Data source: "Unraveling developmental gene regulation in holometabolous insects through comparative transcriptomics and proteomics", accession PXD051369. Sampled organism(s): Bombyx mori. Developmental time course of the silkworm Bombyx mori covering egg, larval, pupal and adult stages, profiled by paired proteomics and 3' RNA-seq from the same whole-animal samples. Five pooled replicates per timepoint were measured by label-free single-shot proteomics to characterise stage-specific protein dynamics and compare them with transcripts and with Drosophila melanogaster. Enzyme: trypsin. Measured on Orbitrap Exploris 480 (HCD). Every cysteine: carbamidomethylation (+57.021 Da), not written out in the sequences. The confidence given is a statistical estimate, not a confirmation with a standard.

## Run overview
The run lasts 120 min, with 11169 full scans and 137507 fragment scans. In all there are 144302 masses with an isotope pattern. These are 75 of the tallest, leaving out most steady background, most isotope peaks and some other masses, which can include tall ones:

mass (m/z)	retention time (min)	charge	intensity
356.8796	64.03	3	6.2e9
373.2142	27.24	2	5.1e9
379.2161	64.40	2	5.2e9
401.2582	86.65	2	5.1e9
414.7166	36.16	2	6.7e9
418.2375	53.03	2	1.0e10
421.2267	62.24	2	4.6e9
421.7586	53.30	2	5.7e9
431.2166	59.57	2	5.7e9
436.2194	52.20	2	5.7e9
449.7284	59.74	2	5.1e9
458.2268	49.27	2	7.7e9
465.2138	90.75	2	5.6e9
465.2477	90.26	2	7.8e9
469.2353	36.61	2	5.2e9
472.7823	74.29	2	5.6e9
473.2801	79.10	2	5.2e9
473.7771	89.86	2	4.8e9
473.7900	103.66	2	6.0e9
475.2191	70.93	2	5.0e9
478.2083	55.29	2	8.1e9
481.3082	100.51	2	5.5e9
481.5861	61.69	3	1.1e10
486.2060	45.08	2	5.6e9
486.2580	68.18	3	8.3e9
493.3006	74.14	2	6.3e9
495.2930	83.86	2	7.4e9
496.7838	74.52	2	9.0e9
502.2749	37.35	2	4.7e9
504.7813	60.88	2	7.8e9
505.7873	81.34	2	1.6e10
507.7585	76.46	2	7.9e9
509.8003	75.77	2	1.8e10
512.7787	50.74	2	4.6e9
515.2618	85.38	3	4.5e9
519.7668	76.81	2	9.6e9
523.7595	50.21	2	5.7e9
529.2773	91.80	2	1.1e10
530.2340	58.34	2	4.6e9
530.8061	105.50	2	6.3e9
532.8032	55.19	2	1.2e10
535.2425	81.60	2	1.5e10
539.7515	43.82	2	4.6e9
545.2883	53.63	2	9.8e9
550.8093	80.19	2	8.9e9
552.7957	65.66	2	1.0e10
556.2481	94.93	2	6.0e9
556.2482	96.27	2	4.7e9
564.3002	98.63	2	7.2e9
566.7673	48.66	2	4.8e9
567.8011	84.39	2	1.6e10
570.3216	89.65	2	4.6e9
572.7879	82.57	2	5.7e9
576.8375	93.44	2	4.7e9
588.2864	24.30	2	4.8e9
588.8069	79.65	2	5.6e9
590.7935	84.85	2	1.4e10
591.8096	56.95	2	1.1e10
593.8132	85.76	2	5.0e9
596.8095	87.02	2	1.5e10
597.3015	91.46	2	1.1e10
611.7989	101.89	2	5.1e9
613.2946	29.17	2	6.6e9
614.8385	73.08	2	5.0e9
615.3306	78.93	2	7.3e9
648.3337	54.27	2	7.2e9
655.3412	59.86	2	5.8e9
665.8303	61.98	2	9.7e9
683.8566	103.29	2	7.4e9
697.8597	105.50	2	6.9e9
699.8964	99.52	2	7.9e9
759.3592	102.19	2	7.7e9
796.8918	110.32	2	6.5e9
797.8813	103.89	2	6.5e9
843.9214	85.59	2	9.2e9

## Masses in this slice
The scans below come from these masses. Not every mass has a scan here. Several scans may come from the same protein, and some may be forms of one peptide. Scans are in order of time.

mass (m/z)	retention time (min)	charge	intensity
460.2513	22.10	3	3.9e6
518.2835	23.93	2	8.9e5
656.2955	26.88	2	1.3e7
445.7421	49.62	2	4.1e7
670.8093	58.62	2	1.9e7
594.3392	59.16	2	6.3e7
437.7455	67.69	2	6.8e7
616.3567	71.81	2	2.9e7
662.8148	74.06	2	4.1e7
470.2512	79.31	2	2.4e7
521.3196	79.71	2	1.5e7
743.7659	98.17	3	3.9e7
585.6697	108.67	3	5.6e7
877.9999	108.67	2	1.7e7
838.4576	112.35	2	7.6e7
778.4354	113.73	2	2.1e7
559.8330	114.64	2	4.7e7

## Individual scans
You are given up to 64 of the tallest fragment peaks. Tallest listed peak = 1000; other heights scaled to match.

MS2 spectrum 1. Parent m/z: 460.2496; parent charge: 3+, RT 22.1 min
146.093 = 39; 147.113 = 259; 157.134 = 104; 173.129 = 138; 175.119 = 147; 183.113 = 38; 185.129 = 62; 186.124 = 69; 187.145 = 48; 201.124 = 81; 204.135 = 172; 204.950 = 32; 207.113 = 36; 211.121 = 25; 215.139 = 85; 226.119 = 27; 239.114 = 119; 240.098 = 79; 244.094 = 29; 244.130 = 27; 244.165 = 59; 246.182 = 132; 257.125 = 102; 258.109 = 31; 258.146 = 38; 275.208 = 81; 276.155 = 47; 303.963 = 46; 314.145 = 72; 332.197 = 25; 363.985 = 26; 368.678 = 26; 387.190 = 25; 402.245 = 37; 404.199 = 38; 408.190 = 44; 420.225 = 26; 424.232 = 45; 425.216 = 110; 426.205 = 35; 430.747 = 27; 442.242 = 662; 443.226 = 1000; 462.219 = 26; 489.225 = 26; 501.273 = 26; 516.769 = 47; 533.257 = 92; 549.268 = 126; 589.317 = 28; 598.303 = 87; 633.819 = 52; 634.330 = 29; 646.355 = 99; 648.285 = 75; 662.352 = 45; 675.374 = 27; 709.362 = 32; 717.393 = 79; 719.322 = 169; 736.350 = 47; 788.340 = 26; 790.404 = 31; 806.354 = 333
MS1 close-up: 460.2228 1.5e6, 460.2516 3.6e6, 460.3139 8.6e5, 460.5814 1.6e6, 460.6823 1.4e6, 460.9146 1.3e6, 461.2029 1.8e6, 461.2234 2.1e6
Interpreted peaks: 175.119 (y1 +R) | 662.352 (y6) | 646.355 (b6) | 717.393 (b7 +A) | 501.273 (y4-NH3)
Candidate peptides:
1. VVLGYNASGTELR (confidence 0.55)
Apparently also in the isolation window: ISADGAEEK/2 at m/z 460.22, with 147.113 (y1) | 201.124 (b2) | 276.155 (y2) | 387.190 (b4) | 533.257 (y5) | 648.285 (y6) | 719.322 (y7) | 806.354 (y8)

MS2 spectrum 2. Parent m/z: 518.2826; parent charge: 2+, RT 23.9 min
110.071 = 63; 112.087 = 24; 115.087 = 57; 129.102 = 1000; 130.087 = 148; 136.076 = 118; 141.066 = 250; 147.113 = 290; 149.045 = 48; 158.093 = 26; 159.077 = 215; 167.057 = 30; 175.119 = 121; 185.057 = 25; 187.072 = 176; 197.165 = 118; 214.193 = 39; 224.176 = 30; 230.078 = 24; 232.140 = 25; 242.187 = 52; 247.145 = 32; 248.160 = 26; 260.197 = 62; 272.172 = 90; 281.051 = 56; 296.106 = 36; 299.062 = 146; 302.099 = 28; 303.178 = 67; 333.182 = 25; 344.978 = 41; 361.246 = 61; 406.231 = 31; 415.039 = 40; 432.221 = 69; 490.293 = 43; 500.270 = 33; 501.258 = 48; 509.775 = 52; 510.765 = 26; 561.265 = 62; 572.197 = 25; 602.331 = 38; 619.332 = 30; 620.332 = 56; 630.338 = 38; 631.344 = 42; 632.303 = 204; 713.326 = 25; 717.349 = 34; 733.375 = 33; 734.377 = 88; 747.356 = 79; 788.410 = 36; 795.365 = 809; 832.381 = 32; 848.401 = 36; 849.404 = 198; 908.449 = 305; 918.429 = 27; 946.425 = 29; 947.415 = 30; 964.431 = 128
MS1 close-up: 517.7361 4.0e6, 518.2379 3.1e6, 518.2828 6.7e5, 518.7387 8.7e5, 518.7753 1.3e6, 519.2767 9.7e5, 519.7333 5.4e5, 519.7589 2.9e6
Interpreted peaks: 147.113 (y1 +K) | 248.160 (y2 +T) | 406.231 (y4 +TG) | 631.344 (y6 +PQ) | 630.338 (b5) | 788.410 (b7 +TG) | 129.102 (y1-H2O) | 130.087 (y1-NH3) | 509.775 (parent-NH3^2) | 112.087 (R-NH3 immonium)
Candidate peptides:
1. RFTPQTGTK (confidence 0.90)
Apparently also in the isolation window: ADDNEETIK/2 at m/z 517.74, with 187.072 (b2) | 260.197 (y2) | 302.099 (b3) | 361.246 (y3) | 619.332 (y5) | 733.375 (y6) | 848.401 (y7)

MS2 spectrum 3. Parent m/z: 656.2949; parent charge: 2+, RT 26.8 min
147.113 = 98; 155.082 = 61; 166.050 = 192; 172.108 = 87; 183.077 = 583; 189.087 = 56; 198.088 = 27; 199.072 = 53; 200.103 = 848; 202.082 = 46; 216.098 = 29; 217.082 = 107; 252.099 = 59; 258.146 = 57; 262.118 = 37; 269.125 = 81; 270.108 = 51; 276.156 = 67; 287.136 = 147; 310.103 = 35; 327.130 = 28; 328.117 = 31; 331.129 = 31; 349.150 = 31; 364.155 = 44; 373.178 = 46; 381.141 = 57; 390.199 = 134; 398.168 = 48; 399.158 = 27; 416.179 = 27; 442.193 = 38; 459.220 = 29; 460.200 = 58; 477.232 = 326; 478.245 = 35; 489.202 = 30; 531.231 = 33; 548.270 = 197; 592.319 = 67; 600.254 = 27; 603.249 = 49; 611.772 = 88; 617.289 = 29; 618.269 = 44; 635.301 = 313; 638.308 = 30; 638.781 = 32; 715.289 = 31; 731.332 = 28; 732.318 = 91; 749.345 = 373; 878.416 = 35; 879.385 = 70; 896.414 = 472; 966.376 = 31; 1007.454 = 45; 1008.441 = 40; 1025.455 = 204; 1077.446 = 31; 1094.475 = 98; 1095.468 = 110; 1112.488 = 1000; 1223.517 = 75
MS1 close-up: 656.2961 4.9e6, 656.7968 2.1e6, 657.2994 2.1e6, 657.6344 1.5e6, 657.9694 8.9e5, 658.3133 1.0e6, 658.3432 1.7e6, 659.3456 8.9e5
Interpreted peaks: 147.113 (y1 +K) | 276.156 (y2 +E) | 390.199 (y3 +N) | 477.232 (y4 +S) | 548.270 (y5 +A) | 635.301 (y6 +S) | 749.345 (y7 +N) | 896.414 (y8 +F) | 1025.455 (y9 +E) | 1112.488 (y10 +S) | 200.103 (b2 +AQ) | 287.136 (b3 +S) | 416.179 (b4 +E) | 258.146 (y2-H2O) | 459.220 (y4-H2O) | 460.200 (y4-NH3) | 617.289 (y6-H2O) | 618.269 (y6-NH3) | 731.332 (y7-H2O) | 732.318 (y7-NH3) | 879.385 (y8-NH3) | 1007.454 (y9-H2O) | 1094.475 (y10-H2O) | 1095.468 (y10-NH3) | 1223.517 (y11-NH3) | 611.772 (y11-H2O^2) | 183.077 (b2-NH3) | 269.125 (b3-H2O) | 270.108 (b3-NH3) | 398.168 (b4-H2O) | 172.108 (a2) | 189.087 (internal SE-CO) | 198.088 (internal QS-H2O) | 199.072 (internal SE-H2O) | 202.082 (internal NS) | 216.098 (internal QS) | 217.082 (internal SE) | 262.118 (internal FN) | 349.150 (internal FNS)
Candidate peptides:
1. AQSEFNSASNEK (confidence 0.99)

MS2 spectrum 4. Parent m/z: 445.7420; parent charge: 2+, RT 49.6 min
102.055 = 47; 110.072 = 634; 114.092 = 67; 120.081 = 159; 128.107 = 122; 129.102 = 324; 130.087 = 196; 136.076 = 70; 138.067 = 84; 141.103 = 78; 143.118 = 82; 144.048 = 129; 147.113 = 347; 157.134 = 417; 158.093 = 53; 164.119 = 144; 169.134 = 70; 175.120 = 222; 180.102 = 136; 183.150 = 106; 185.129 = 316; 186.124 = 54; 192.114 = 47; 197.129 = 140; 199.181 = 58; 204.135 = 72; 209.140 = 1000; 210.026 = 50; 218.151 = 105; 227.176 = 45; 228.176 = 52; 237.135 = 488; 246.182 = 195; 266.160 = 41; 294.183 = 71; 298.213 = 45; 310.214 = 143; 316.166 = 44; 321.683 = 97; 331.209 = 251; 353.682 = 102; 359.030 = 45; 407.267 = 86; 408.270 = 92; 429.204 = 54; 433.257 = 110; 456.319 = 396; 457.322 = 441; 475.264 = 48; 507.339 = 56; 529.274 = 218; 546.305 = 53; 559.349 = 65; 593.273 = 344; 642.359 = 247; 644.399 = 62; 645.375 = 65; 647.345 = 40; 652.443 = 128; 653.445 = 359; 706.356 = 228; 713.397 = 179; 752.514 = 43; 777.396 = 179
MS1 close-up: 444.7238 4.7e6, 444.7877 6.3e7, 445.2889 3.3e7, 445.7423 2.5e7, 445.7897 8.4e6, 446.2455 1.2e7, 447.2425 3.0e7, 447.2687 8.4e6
Interpreted peaks: 147.113 (y1 +K) | 204.135 (y2 +G) | 593.273 (y5 +M[Oxidation]QN) | 706.356 (y6 +L) | 353.682 (y6^2) | 777.396 (y7 +A) | 185.129 (b2 +IA) | 298.213 (b3 +L) | 129.102 (y1-H2O) | 130.087 (y1-NH3) | 186.124 (y2-H2O) | 529.274 (y5-CH4SO) | 642.359 (y6-CH4SO) | 321.683 (y6-CH4SO^2) | 713.397 (y7-CH4SO) | 157.134 (a2)
Candidate peptides:
1. IALM[Oxidation]QNGK (confidence 0.99)

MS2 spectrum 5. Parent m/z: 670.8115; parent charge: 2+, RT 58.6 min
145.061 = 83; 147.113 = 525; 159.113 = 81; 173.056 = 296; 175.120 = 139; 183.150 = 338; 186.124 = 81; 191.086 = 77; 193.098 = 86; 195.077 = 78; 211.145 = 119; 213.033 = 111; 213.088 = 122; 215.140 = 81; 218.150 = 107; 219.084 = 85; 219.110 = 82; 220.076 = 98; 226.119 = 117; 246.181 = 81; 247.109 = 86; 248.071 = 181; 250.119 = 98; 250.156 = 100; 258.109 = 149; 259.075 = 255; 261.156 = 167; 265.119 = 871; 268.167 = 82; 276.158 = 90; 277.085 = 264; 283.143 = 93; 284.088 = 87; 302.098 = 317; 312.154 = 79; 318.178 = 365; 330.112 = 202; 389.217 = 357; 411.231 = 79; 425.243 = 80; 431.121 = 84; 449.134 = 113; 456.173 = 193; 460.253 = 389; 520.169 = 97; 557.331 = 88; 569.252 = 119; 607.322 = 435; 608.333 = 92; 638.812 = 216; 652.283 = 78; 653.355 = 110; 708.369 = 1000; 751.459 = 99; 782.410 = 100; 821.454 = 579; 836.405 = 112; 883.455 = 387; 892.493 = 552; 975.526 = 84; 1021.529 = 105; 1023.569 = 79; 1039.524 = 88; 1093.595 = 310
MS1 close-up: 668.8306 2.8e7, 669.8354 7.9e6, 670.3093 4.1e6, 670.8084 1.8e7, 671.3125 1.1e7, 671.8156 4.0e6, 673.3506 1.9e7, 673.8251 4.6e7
Interpreted peaks: 147.113 (y1 +K) | 261.156 (y2 +N) | 318.178 (y3 +G) | 389.217 (y4 +A) | 460.253 (y5 +A) | 607.322 (y6 +F) | 708.369 (y7 +T) | 821.454 (y8 +L) | 411.231 (y8^2) | 892.493 (y9 +A) | 1039.524 (y10 +M[Oxidation]) | 173.056 (b2 +GD) | 302.098 (b3 +E) | 449.134 (b4 +M[Oxidation]) | 520.169 (b5 +A) | 975.526 (y10-CH4SO) | 284.088 (b3-H2O) | 431.121 (b4-H2O) | 456.173 (b5-CH4SO) | 145.061 (a2) | 638.812 (parent-CH4SO^2) | 215.140 (internal LT) | 259.075 (internal EM[Oxidation]-H2O) | 277.085 (internal EM[Oxidation])
Candidate peptides:
1. GDEM[Oxidation]ALTFAAGNK (confidence 0.99)

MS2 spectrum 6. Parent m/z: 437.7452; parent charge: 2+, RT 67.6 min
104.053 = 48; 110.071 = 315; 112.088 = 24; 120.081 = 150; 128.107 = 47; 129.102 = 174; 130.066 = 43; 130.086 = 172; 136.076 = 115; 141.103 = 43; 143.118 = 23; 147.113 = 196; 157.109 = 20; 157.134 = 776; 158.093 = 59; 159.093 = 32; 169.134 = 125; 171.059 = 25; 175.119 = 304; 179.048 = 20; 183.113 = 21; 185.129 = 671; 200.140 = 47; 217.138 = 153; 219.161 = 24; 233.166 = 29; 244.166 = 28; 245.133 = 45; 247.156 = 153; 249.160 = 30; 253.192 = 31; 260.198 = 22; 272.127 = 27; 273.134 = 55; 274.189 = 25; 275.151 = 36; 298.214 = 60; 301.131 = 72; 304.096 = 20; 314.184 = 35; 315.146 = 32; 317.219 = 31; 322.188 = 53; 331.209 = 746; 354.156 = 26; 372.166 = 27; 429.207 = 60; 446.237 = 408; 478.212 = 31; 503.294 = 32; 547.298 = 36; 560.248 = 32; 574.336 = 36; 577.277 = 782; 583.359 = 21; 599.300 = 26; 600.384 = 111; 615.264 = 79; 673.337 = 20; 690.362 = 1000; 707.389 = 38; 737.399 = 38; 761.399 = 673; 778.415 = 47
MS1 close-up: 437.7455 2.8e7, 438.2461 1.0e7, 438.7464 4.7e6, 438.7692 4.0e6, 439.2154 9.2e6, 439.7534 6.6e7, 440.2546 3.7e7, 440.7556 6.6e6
Compared with scan 4, this peptide measures about 15.99 Da lighter. Recurring here: that scan's b2, b3 and y1. Moved by the same mass: scan 4's y5 to 577.277, y6 to 690.362, y7 to 761.399.
Interpreted peaks: 147.113 (y1 +K) | 446.237 (y4 +QNG) | 577.277 (y5 +M) | 690.362 (y6 +L) | 761.399 (y7 +A) | 185.129 (b2 +IA) | 298.214 (b3 +L) | 129.102 (y1-H2O) | 130.086 (y1-NH3) | 429.207 (y4-NH3) | 560.248 (y5-NH3) | 673.337 (y6-NH3) | 157.134 (a2) | 217.138 (internal LM-CO) | 245.133 (internal LM) | 104.053 (M immonium)
Candidate peptides:
1. IALMQNGK (confidence 0.95)

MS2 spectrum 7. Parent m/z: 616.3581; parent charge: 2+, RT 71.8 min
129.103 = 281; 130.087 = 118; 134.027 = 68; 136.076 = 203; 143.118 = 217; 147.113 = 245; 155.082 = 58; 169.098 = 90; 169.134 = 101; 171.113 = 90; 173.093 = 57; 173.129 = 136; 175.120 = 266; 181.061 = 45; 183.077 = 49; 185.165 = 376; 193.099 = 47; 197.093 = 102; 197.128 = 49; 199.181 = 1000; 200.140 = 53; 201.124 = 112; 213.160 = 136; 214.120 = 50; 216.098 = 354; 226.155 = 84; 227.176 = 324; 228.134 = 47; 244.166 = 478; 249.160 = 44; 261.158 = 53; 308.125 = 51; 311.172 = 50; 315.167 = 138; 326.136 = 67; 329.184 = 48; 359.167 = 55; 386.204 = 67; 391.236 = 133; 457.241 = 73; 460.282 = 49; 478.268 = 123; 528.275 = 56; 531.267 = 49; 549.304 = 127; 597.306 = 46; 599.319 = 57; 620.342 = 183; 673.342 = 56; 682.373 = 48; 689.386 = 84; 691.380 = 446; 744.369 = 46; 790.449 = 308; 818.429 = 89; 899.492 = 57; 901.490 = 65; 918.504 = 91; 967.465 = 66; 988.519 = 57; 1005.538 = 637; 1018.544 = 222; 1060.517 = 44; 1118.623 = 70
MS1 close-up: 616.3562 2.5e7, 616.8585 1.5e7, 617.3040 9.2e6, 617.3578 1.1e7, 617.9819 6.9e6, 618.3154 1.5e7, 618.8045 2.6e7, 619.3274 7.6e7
Interpreted peaks: 147.113 (y1 +K) | 244.166 (y2 +P) | 391.236 (y3 +F) | 478.268 (y4 +S) | 549.304 (y5 +A) | 620.342 (y6 +A) | 691.380 (y7 +A) | 790.449 (y8 +V) | 918.504 (y9 +Q) | 1005.538 (y10 +S) | 1118.623 (y11 +I) | 227.176 (b2 +II) | 129.103 (y1-H2O) | 130.087 (y1-NH3) | 226.155 (y2-H2O) | 988.519 (y10-NH3) | 199.181 (a2) | 143.118 (internal VA-CO) | 171.113 (internal VA) | 173.129 (internal IS-CO) | 200.140 (internal QV-CO) | 201.124 (internal IS) | 214.120 (internal AAA) | 216.098 (internal SQ) | 228.134 (internal QV) | 311.172 (internal ISQ-H2O) | 315.167 (internal SQV) | 329.184 (internal ISQ) | 386.204 (internal SQVA)
Candidate peptides:
1. IISQVAAASFPK (confidence 0.99)

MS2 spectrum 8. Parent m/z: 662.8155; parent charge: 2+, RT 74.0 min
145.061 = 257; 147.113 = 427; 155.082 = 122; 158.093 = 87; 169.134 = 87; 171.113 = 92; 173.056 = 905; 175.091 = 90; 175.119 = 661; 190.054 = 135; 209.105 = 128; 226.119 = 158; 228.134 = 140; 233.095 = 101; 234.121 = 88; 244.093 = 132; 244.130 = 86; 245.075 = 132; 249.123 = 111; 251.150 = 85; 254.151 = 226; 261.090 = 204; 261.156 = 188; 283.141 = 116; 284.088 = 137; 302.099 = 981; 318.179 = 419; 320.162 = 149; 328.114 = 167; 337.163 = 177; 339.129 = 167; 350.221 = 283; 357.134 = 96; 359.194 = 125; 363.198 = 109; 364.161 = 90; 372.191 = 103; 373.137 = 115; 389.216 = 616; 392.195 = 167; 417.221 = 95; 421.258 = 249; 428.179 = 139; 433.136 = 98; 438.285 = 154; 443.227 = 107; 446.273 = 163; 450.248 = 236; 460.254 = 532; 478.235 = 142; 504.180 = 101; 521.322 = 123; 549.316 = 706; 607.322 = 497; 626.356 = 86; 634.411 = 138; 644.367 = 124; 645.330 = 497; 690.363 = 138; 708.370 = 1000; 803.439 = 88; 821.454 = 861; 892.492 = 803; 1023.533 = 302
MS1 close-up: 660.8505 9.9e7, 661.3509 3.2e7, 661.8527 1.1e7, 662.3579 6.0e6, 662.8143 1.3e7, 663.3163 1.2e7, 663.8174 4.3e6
Relative to scan 5, the neutral mass is about 15.99 Da lighter. The peaks in common include that scan's y2, y3, y4, y5, y6, y7, y8 and y9. Shifted by that mass: scan 5's b4 to 433.136, b5 to 504.180, y10 to 1023.533.
Interpreted peaks: 147.113 (y1 +K) | 261.156 (y2 +N) | 318.179 (y3 +G) | 389.216 (y4 +A) | 460.254 (y5 +A) | 607.322 (y6 +F) | 708.370 (y7 +T) | 821.454 (y8 +L) | 892.492 (y9 +A) | 1023.533 (y10 +M) | 173.056 (b2 +GD) | 302.099 (b3 +E) | 433.136 (b4 +M) | 504.180 (b5 +A) | 244.130 (y2-NH3) | 372.191 (y4-NH3) | 443.227 (y5-NH3) | 690.363 (y7-H2O) | 803.439 (y8-H2O) | 284.088 (b3-H2O) | 145.061 (a2) | 233.095 (internal EM-CO) | 245.075 (internal DE) | 249.123 (internal TF) | 261.090 (internal EM) | 320.162 (internal TFA) | 417.221 (internal MALT)
Candidate peptides:
1. GDEMALTFAAGNK (confidence 0.99)

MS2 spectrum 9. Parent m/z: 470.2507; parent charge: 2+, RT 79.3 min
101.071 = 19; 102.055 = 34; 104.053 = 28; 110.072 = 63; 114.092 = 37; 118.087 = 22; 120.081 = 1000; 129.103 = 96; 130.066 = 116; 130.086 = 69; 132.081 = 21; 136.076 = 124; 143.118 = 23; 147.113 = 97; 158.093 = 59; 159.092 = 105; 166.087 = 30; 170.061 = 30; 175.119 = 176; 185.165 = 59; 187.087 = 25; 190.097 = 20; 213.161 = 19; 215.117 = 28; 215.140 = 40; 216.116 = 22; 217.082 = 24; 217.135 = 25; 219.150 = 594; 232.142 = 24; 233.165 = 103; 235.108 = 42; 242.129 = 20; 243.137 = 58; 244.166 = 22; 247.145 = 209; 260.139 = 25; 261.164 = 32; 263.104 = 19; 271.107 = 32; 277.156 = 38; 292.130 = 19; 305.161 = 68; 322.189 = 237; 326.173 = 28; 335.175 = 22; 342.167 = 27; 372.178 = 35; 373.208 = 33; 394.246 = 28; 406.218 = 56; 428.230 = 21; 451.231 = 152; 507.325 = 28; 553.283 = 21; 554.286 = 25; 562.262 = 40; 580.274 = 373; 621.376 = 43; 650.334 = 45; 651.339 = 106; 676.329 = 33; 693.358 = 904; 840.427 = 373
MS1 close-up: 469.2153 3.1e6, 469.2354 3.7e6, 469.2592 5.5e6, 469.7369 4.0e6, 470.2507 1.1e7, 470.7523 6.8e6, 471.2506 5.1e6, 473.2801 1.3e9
Interpreted peaks: 175.119 (y1 +R) | 322.189 (y2 +F) | 451.231 (y3 +E) | 580.274 (y4 +E) | 693.358 (y5 +L) | 840.427 (y6 +F) | 247.145 (b2 +VF) | 158.093 (y1-NH3) | 305.161 (y2-NH3) | 562.262 (y4-H2O) | 676.329 (y5-NH3) | 219.150 (a2) | 215.140 (internal LE-CO) | 243.137 (internal LE) | 372.178 (internal LEE) | 102.055 (E immonium) | 120.081 (F immonium)
Candidate peptides:
1. VFLEEFR (confidence 0.99)

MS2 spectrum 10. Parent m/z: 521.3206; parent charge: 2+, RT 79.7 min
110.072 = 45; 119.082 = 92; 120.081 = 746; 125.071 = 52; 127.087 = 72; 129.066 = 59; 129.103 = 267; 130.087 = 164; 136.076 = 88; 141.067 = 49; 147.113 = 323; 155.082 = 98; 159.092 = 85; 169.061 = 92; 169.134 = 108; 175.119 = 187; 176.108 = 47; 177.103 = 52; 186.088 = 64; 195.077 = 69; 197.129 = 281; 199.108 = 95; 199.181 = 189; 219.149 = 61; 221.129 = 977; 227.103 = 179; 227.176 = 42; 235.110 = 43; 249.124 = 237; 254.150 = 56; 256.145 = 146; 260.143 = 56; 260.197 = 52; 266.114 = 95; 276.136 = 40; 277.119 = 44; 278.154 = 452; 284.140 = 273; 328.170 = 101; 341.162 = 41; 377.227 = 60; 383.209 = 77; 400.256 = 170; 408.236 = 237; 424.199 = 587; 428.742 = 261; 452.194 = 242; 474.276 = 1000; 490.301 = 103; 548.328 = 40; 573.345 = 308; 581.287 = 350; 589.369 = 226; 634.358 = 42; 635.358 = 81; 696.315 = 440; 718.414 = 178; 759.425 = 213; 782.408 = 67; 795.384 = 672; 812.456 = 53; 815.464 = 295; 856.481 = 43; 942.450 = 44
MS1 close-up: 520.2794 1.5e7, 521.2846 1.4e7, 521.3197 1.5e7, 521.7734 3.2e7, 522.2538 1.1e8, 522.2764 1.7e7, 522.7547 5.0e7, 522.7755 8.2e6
Interpreted peaks: 175.119 (y1 +R) | 490.301 (y4 +TLT) | 589.369 (y5 +V) | 718.414 (y6 +E) | 815.464 (y7 +P) | 408.236 (y7^2) | 227.176 (b2 +LL) | 199.181 (a2)
Candidate peptides:
1. LLPEVTLTR (confidence 0.90)
Apparently also in the isolation window: TFVDFQMR/2 at m/z 522.26, with 249.124 (b2) | 581.287 (y4) | 696.315 (y5) | 795.384 (y6) | 942.450 (y7)

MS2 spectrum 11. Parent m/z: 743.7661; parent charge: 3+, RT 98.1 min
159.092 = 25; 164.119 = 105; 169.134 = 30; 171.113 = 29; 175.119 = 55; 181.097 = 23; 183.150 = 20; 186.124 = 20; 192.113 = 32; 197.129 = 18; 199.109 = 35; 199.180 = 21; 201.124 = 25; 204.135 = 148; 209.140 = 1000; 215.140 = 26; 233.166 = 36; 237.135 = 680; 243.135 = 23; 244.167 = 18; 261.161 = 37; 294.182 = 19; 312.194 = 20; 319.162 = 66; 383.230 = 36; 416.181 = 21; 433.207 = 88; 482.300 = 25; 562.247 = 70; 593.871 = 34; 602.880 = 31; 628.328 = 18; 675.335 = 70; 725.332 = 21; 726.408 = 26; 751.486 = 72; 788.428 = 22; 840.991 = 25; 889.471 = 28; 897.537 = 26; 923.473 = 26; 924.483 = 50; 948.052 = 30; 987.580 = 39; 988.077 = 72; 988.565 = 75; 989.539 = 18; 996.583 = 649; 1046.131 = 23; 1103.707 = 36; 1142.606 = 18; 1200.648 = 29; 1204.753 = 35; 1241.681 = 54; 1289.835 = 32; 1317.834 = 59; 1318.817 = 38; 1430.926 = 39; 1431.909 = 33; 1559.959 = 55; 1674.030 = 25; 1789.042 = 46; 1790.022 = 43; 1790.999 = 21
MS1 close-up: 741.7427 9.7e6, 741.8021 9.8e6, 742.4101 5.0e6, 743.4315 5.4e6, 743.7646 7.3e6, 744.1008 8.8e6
Interpreted peaks: 204.135 (y2 +GK) | 319.162 (y3 +D) | 433.207 (y4 +N) | 562.247 (y5 +E) | 675.335 (y6 +L) | 788.428 (y7 +I) | 889.471 (y8 +T) | 1241.681 (y12) | 840.991 (y16^2) | 897.537 (y17^2 +L) | 948.052 (y18^2 +T) | 996.583 (y19^2 +P) | 1046.131 (y20^2 +V) | 237.135 (b2 +HV) | 186.124 (y2-H2O) | 416.181 (y4-NH3) | 987.580 (y19-H2O^2) | 988.077 (y19-NH3^2) | 209.140 (a2) | 169.134 (internal VP-CO) | 171.113 (internal AV) | 181.097 (internal PT-H2O) | 197.129 (internal VP) | 199.109 (internal PT) | 201.124 (internal VT) | 215.140 (internal TL) | 243.135 (internal LE) | 294.182 (internal PTL-H2O) | 312.194 (internal PTL) | 383.230 (internal PTLA) | 482.300 (internal PTLAV)
Candidate peptides:
1. HVPTLAVLRPGVVTILENDGK selected as M+1 (confidence 0.99)

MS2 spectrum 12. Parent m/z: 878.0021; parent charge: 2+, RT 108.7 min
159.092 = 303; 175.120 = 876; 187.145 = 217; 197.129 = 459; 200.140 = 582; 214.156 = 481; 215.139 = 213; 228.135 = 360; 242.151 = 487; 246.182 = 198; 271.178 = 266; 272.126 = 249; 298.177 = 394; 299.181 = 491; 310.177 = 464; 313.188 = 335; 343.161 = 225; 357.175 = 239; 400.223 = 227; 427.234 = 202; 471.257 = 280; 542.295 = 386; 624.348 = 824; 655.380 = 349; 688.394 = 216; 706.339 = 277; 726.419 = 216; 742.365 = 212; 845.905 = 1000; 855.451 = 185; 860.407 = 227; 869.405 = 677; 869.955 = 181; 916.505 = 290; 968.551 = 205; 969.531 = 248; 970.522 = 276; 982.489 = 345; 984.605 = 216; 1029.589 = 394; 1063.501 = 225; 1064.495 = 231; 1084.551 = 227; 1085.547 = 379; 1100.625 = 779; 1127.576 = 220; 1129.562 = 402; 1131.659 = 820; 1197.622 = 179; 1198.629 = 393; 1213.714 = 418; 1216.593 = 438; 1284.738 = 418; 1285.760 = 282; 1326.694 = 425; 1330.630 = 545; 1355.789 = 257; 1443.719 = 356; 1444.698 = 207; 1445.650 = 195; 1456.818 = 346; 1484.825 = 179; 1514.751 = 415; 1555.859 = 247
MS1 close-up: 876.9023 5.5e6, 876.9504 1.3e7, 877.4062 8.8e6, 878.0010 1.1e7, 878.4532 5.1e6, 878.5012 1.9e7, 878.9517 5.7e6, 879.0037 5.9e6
Interpreted peaks: 246.182 (y2 +VK) | 688.394 (y6) | 916.505 (y8 +EV) | 1029.589 (y9 +L) | 1100.625 (y10 +A) | 1213.714 (y11 +I) | 1284.738 (y12 +A) | 1355.789 (y13 +A) | 1484.825 (y14 +E) | 1555.859 (y15 +A) | 200.140 (b2 +AK) | 271.178 (b3 +A) | 400.223 (b4 +E) | 471.257 (b5 +A) | 542.295 (b6 +A) | 655.380 (b7 +I) | 726.419 (b8 +A) | 968.551 (b10 +LE) | 272.126 (internal AEA) | 343.161 (internal AEAA)
Candidate peptides:
1. AKAEAAIALEVAEEIVK (confidence 0.99)

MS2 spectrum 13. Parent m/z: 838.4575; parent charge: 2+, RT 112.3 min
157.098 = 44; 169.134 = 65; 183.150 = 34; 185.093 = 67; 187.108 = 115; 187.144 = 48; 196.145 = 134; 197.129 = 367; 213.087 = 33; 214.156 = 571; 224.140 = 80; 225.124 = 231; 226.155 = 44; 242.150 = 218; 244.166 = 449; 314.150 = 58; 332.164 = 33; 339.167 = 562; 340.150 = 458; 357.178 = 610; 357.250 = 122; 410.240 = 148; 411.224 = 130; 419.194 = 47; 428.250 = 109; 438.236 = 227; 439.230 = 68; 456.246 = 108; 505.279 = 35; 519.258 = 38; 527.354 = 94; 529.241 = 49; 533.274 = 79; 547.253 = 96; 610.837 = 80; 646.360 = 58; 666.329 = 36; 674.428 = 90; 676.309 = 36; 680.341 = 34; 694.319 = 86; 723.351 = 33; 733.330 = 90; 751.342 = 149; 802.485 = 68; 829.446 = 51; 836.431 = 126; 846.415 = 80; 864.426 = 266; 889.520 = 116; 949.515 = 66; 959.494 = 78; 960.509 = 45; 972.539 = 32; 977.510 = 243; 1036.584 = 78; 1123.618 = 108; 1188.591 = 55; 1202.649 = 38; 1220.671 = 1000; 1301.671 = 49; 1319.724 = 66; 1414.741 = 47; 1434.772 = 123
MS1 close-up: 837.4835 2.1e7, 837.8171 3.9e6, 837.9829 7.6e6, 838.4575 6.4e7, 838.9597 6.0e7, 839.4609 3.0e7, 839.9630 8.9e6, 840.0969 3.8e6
Interpreted peaks: 244.166 (y2 +PK) | 357.250 (y3 +L) | 527.354 (y5 +GI) | 674.428 (y6 +F) | 802.485 (y8 +GA) | 889.520 (y9 +S) | 1036.584 (y10 +F) | 1123.618 (y11 +S) | 1220.671 (y12 +P) | 610.837 (y12^2) | 1434.772 (y14 +DV) | 242.150 (b2 +QI) | 357.178 (b3 +D) | 456.246 (b4 +V) | 226.155 (y2-H2O) | 1202.649 (y12-H2O) | 224.140 (b2-H2O) | 225.124 (b2-NH3) | 339.167 (b3-H2O) | 340.150 (b3-NH3) | 438.236 (b4-H2O) | 1414.741 (b14-H2O) | 214.156 (a2) | 428.250 (a4) | 829.446 (parent-H2O^2) | 157.098 (internal PS-CO) | 169.134 (internal VP-CO) | 185.093 (internal PS) | 197.129 (internal VP) | 314.150 (internal PSF-H2O) | 332.164 (internal PSF) | 419.194 (internal PSFS) | 547.253 (internal PSFSGA)
Candidate peptides:
1. QIDVPSFSGAFGILPK (confidence 0.99)

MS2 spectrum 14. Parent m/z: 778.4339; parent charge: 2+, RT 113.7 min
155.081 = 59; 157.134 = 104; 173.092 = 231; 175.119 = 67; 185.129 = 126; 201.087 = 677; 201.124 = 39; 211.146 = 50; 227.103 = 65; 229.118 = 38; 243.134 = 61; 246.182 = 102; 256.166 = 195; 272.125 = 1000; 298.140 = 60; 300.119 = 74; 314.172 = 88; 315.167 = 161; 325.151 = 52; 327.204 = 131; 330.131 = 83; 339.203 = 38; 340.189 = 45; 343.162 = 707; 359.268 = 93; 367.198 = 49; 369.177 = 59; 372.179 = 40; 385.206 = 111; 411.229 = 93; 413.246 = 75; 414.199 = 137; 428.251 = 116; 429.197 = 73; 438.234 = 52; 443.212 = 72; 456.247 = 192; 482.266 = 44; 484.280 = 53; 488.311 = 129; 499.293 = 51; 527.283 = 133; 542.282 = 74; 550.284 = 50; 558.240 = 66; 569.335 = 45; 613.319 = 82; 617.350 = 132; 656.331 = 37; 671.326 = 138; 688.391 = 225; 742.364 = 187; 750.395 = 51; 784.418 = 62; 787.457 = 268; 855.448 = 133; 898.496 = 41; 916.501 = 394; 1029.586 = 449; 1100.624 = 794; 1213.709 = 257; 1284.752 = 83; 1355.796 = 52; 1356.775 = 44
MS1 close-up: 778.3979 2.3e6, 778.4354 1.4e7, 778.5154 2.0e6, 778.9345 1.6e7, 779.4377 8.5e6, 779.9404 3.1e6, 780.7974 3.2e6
Compared with scan 12, this peptide measures about 199.14 Da lighter. Recurring here: scan 12's y2, y6, y8, y9, y10, y11 and y12. Moved by the same mass: that scan's b4 to 201.087 (b2 here), b5 to 272.125 (b3 here), b6 to 343.162 (b4 here), b7 to 456.247 (b5 here), b8 to 527.283 (b6 here).
Interpreted peaks: 246.182 (y2 +VK) | 359.268 (y3 +I) | 488.311 (y4 +E) | 617.350 (y5 +E) | 688.391 (y6 +A) | 787.457 (y7 +V) | 916.501 (y8 +E) | 1029.586 (y9 +L) | 1100.624 (y10 +A) | 1213.709 (y11 +I) | 1284.752 (y12 +A) | 201.087 (b2 +AE) | 272.125 (b3 +A) | 343.162 (b4 +A) | 456.247 (b5 +I) | 527.283 (b6 +A) | 898.496 (y8-H2O) | 325.151 (b4-H2O) | 438.234 (b5-H2O) | 173.092 (a2) | 315.167 (a4) | 428.251 (a5) | 157.134 (internal AI-CO) | 185.129 (internal AI) | 201.124 (internal EV-CO) | 229.118 (internal EV) | 243.134 (internal LE) | 256.166 (internal AAI) | 314.172 (internal ALE) | 327.204 (internal AAIA) | 330.131 (internal AEE) | 372.179 (internal EEI) | 385.206 (internal EAAI) | 429.197 (internal EVAE) | 443.212 (internal AEEI)
Candidate peptides:
1. AEAAIALEVAEEIVK (confidence 0.99)

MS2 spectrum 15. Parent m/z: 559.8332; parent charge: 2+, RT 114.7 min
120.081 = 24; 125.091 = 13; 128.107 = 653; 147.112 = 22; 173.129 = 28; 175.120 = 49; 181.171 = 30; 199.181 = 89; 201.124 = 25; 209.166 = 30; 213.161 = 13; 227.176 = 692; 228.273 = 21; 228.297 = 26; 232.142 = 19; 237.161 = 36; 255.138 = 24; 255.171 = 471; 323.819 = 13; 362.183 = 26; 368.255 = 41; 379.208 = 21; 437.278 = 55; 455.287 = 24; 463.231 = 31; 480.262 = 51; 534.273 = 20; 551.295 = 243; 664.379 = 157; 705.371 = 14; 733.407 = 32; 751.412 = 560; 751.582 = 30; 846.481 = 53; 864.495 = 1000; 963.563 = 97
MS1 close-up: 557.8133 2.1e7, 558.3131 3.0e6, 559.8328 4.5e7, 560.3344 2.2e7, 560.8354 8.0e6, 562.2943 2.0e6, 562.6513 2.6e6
Interpreted peaks: -
Candidate peptides: unidentified

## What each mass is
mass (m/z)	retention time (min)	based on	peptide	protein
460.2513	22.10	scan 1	VVLGYNASGTELR (uncertain)	sytI, if the peptide is right
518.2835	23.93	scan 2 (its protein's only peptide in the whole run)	RFTPQTGTK	A-kinase anchor protein 2 C-terminal domain-containing protein (A0A8R2C5W2) (rests on one peptide)
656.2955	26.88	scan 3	AQSEFNSASNEK	F-ATPase delta subunit (Q1HQ34)
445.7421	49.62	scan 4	IALM[Oxidation]QNGK	sytI
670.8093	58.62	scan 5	GDEM[Oxidation]ALTFAAGNK	F-ATPase delta subunit (Q1HQ34)
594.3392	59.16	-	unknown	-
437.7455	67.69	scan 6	IALMQNGK	sytI
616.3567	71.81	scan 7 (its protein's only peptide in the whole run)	IISQVAAASFPK	fmxg9M19 (rests on one peptide)
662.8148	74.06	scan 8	GDEMALTFAAGNK	F-ATPase delta subunit (Q1HQ34)
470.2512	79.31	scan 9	VFLEEFR	DNA-directed RNA polymerases I and III subunit RPAC1 (A0A8R2AG81)
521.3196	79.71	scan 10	LLPEVTLTR	DNA-directed RNA polymerases I and III subunit RPAC1 (A0A8R2AG81)
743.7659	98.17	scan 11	HVPTLAVLRPGVVTILENDGK selected as M+1	F-ATPase delta subunit (Q1HQ34)
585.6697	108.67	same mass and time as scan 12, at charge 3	AKAEAAIALEVAEEIVK	F-ATPase delta subunit (Q1HQ34)
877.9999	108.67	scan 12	AKAEAAIALEVAEEIVK	F-ATPase delta subunit (Q1HQ34)
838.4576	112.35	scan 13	QIDVPSFSGAFGILPK	F-ATPase delta subunit (Q1HQ34)
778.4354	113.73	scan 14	AEAAIALEVAEEIVK	F-ATPase delta subunit (Q1HQ34)
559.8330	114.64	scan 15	unknown	-

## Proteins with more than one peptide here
- Scans 3, 5, 8, 11, 12, 13 and 14: 6 peptides of F-ATPase delta subunit (100101165, Q1HQ34). These scans cover residues 27-39, 49-85 and 129-157 of its 161 residues.
- Scans 9 and 10: 2 peptides of DNA-directed RNA polymerases I and III subunit RPAC1 (101739534, A0A8R2AG81). These scans cover residues 10-16 and 226-234 of its 332 residues.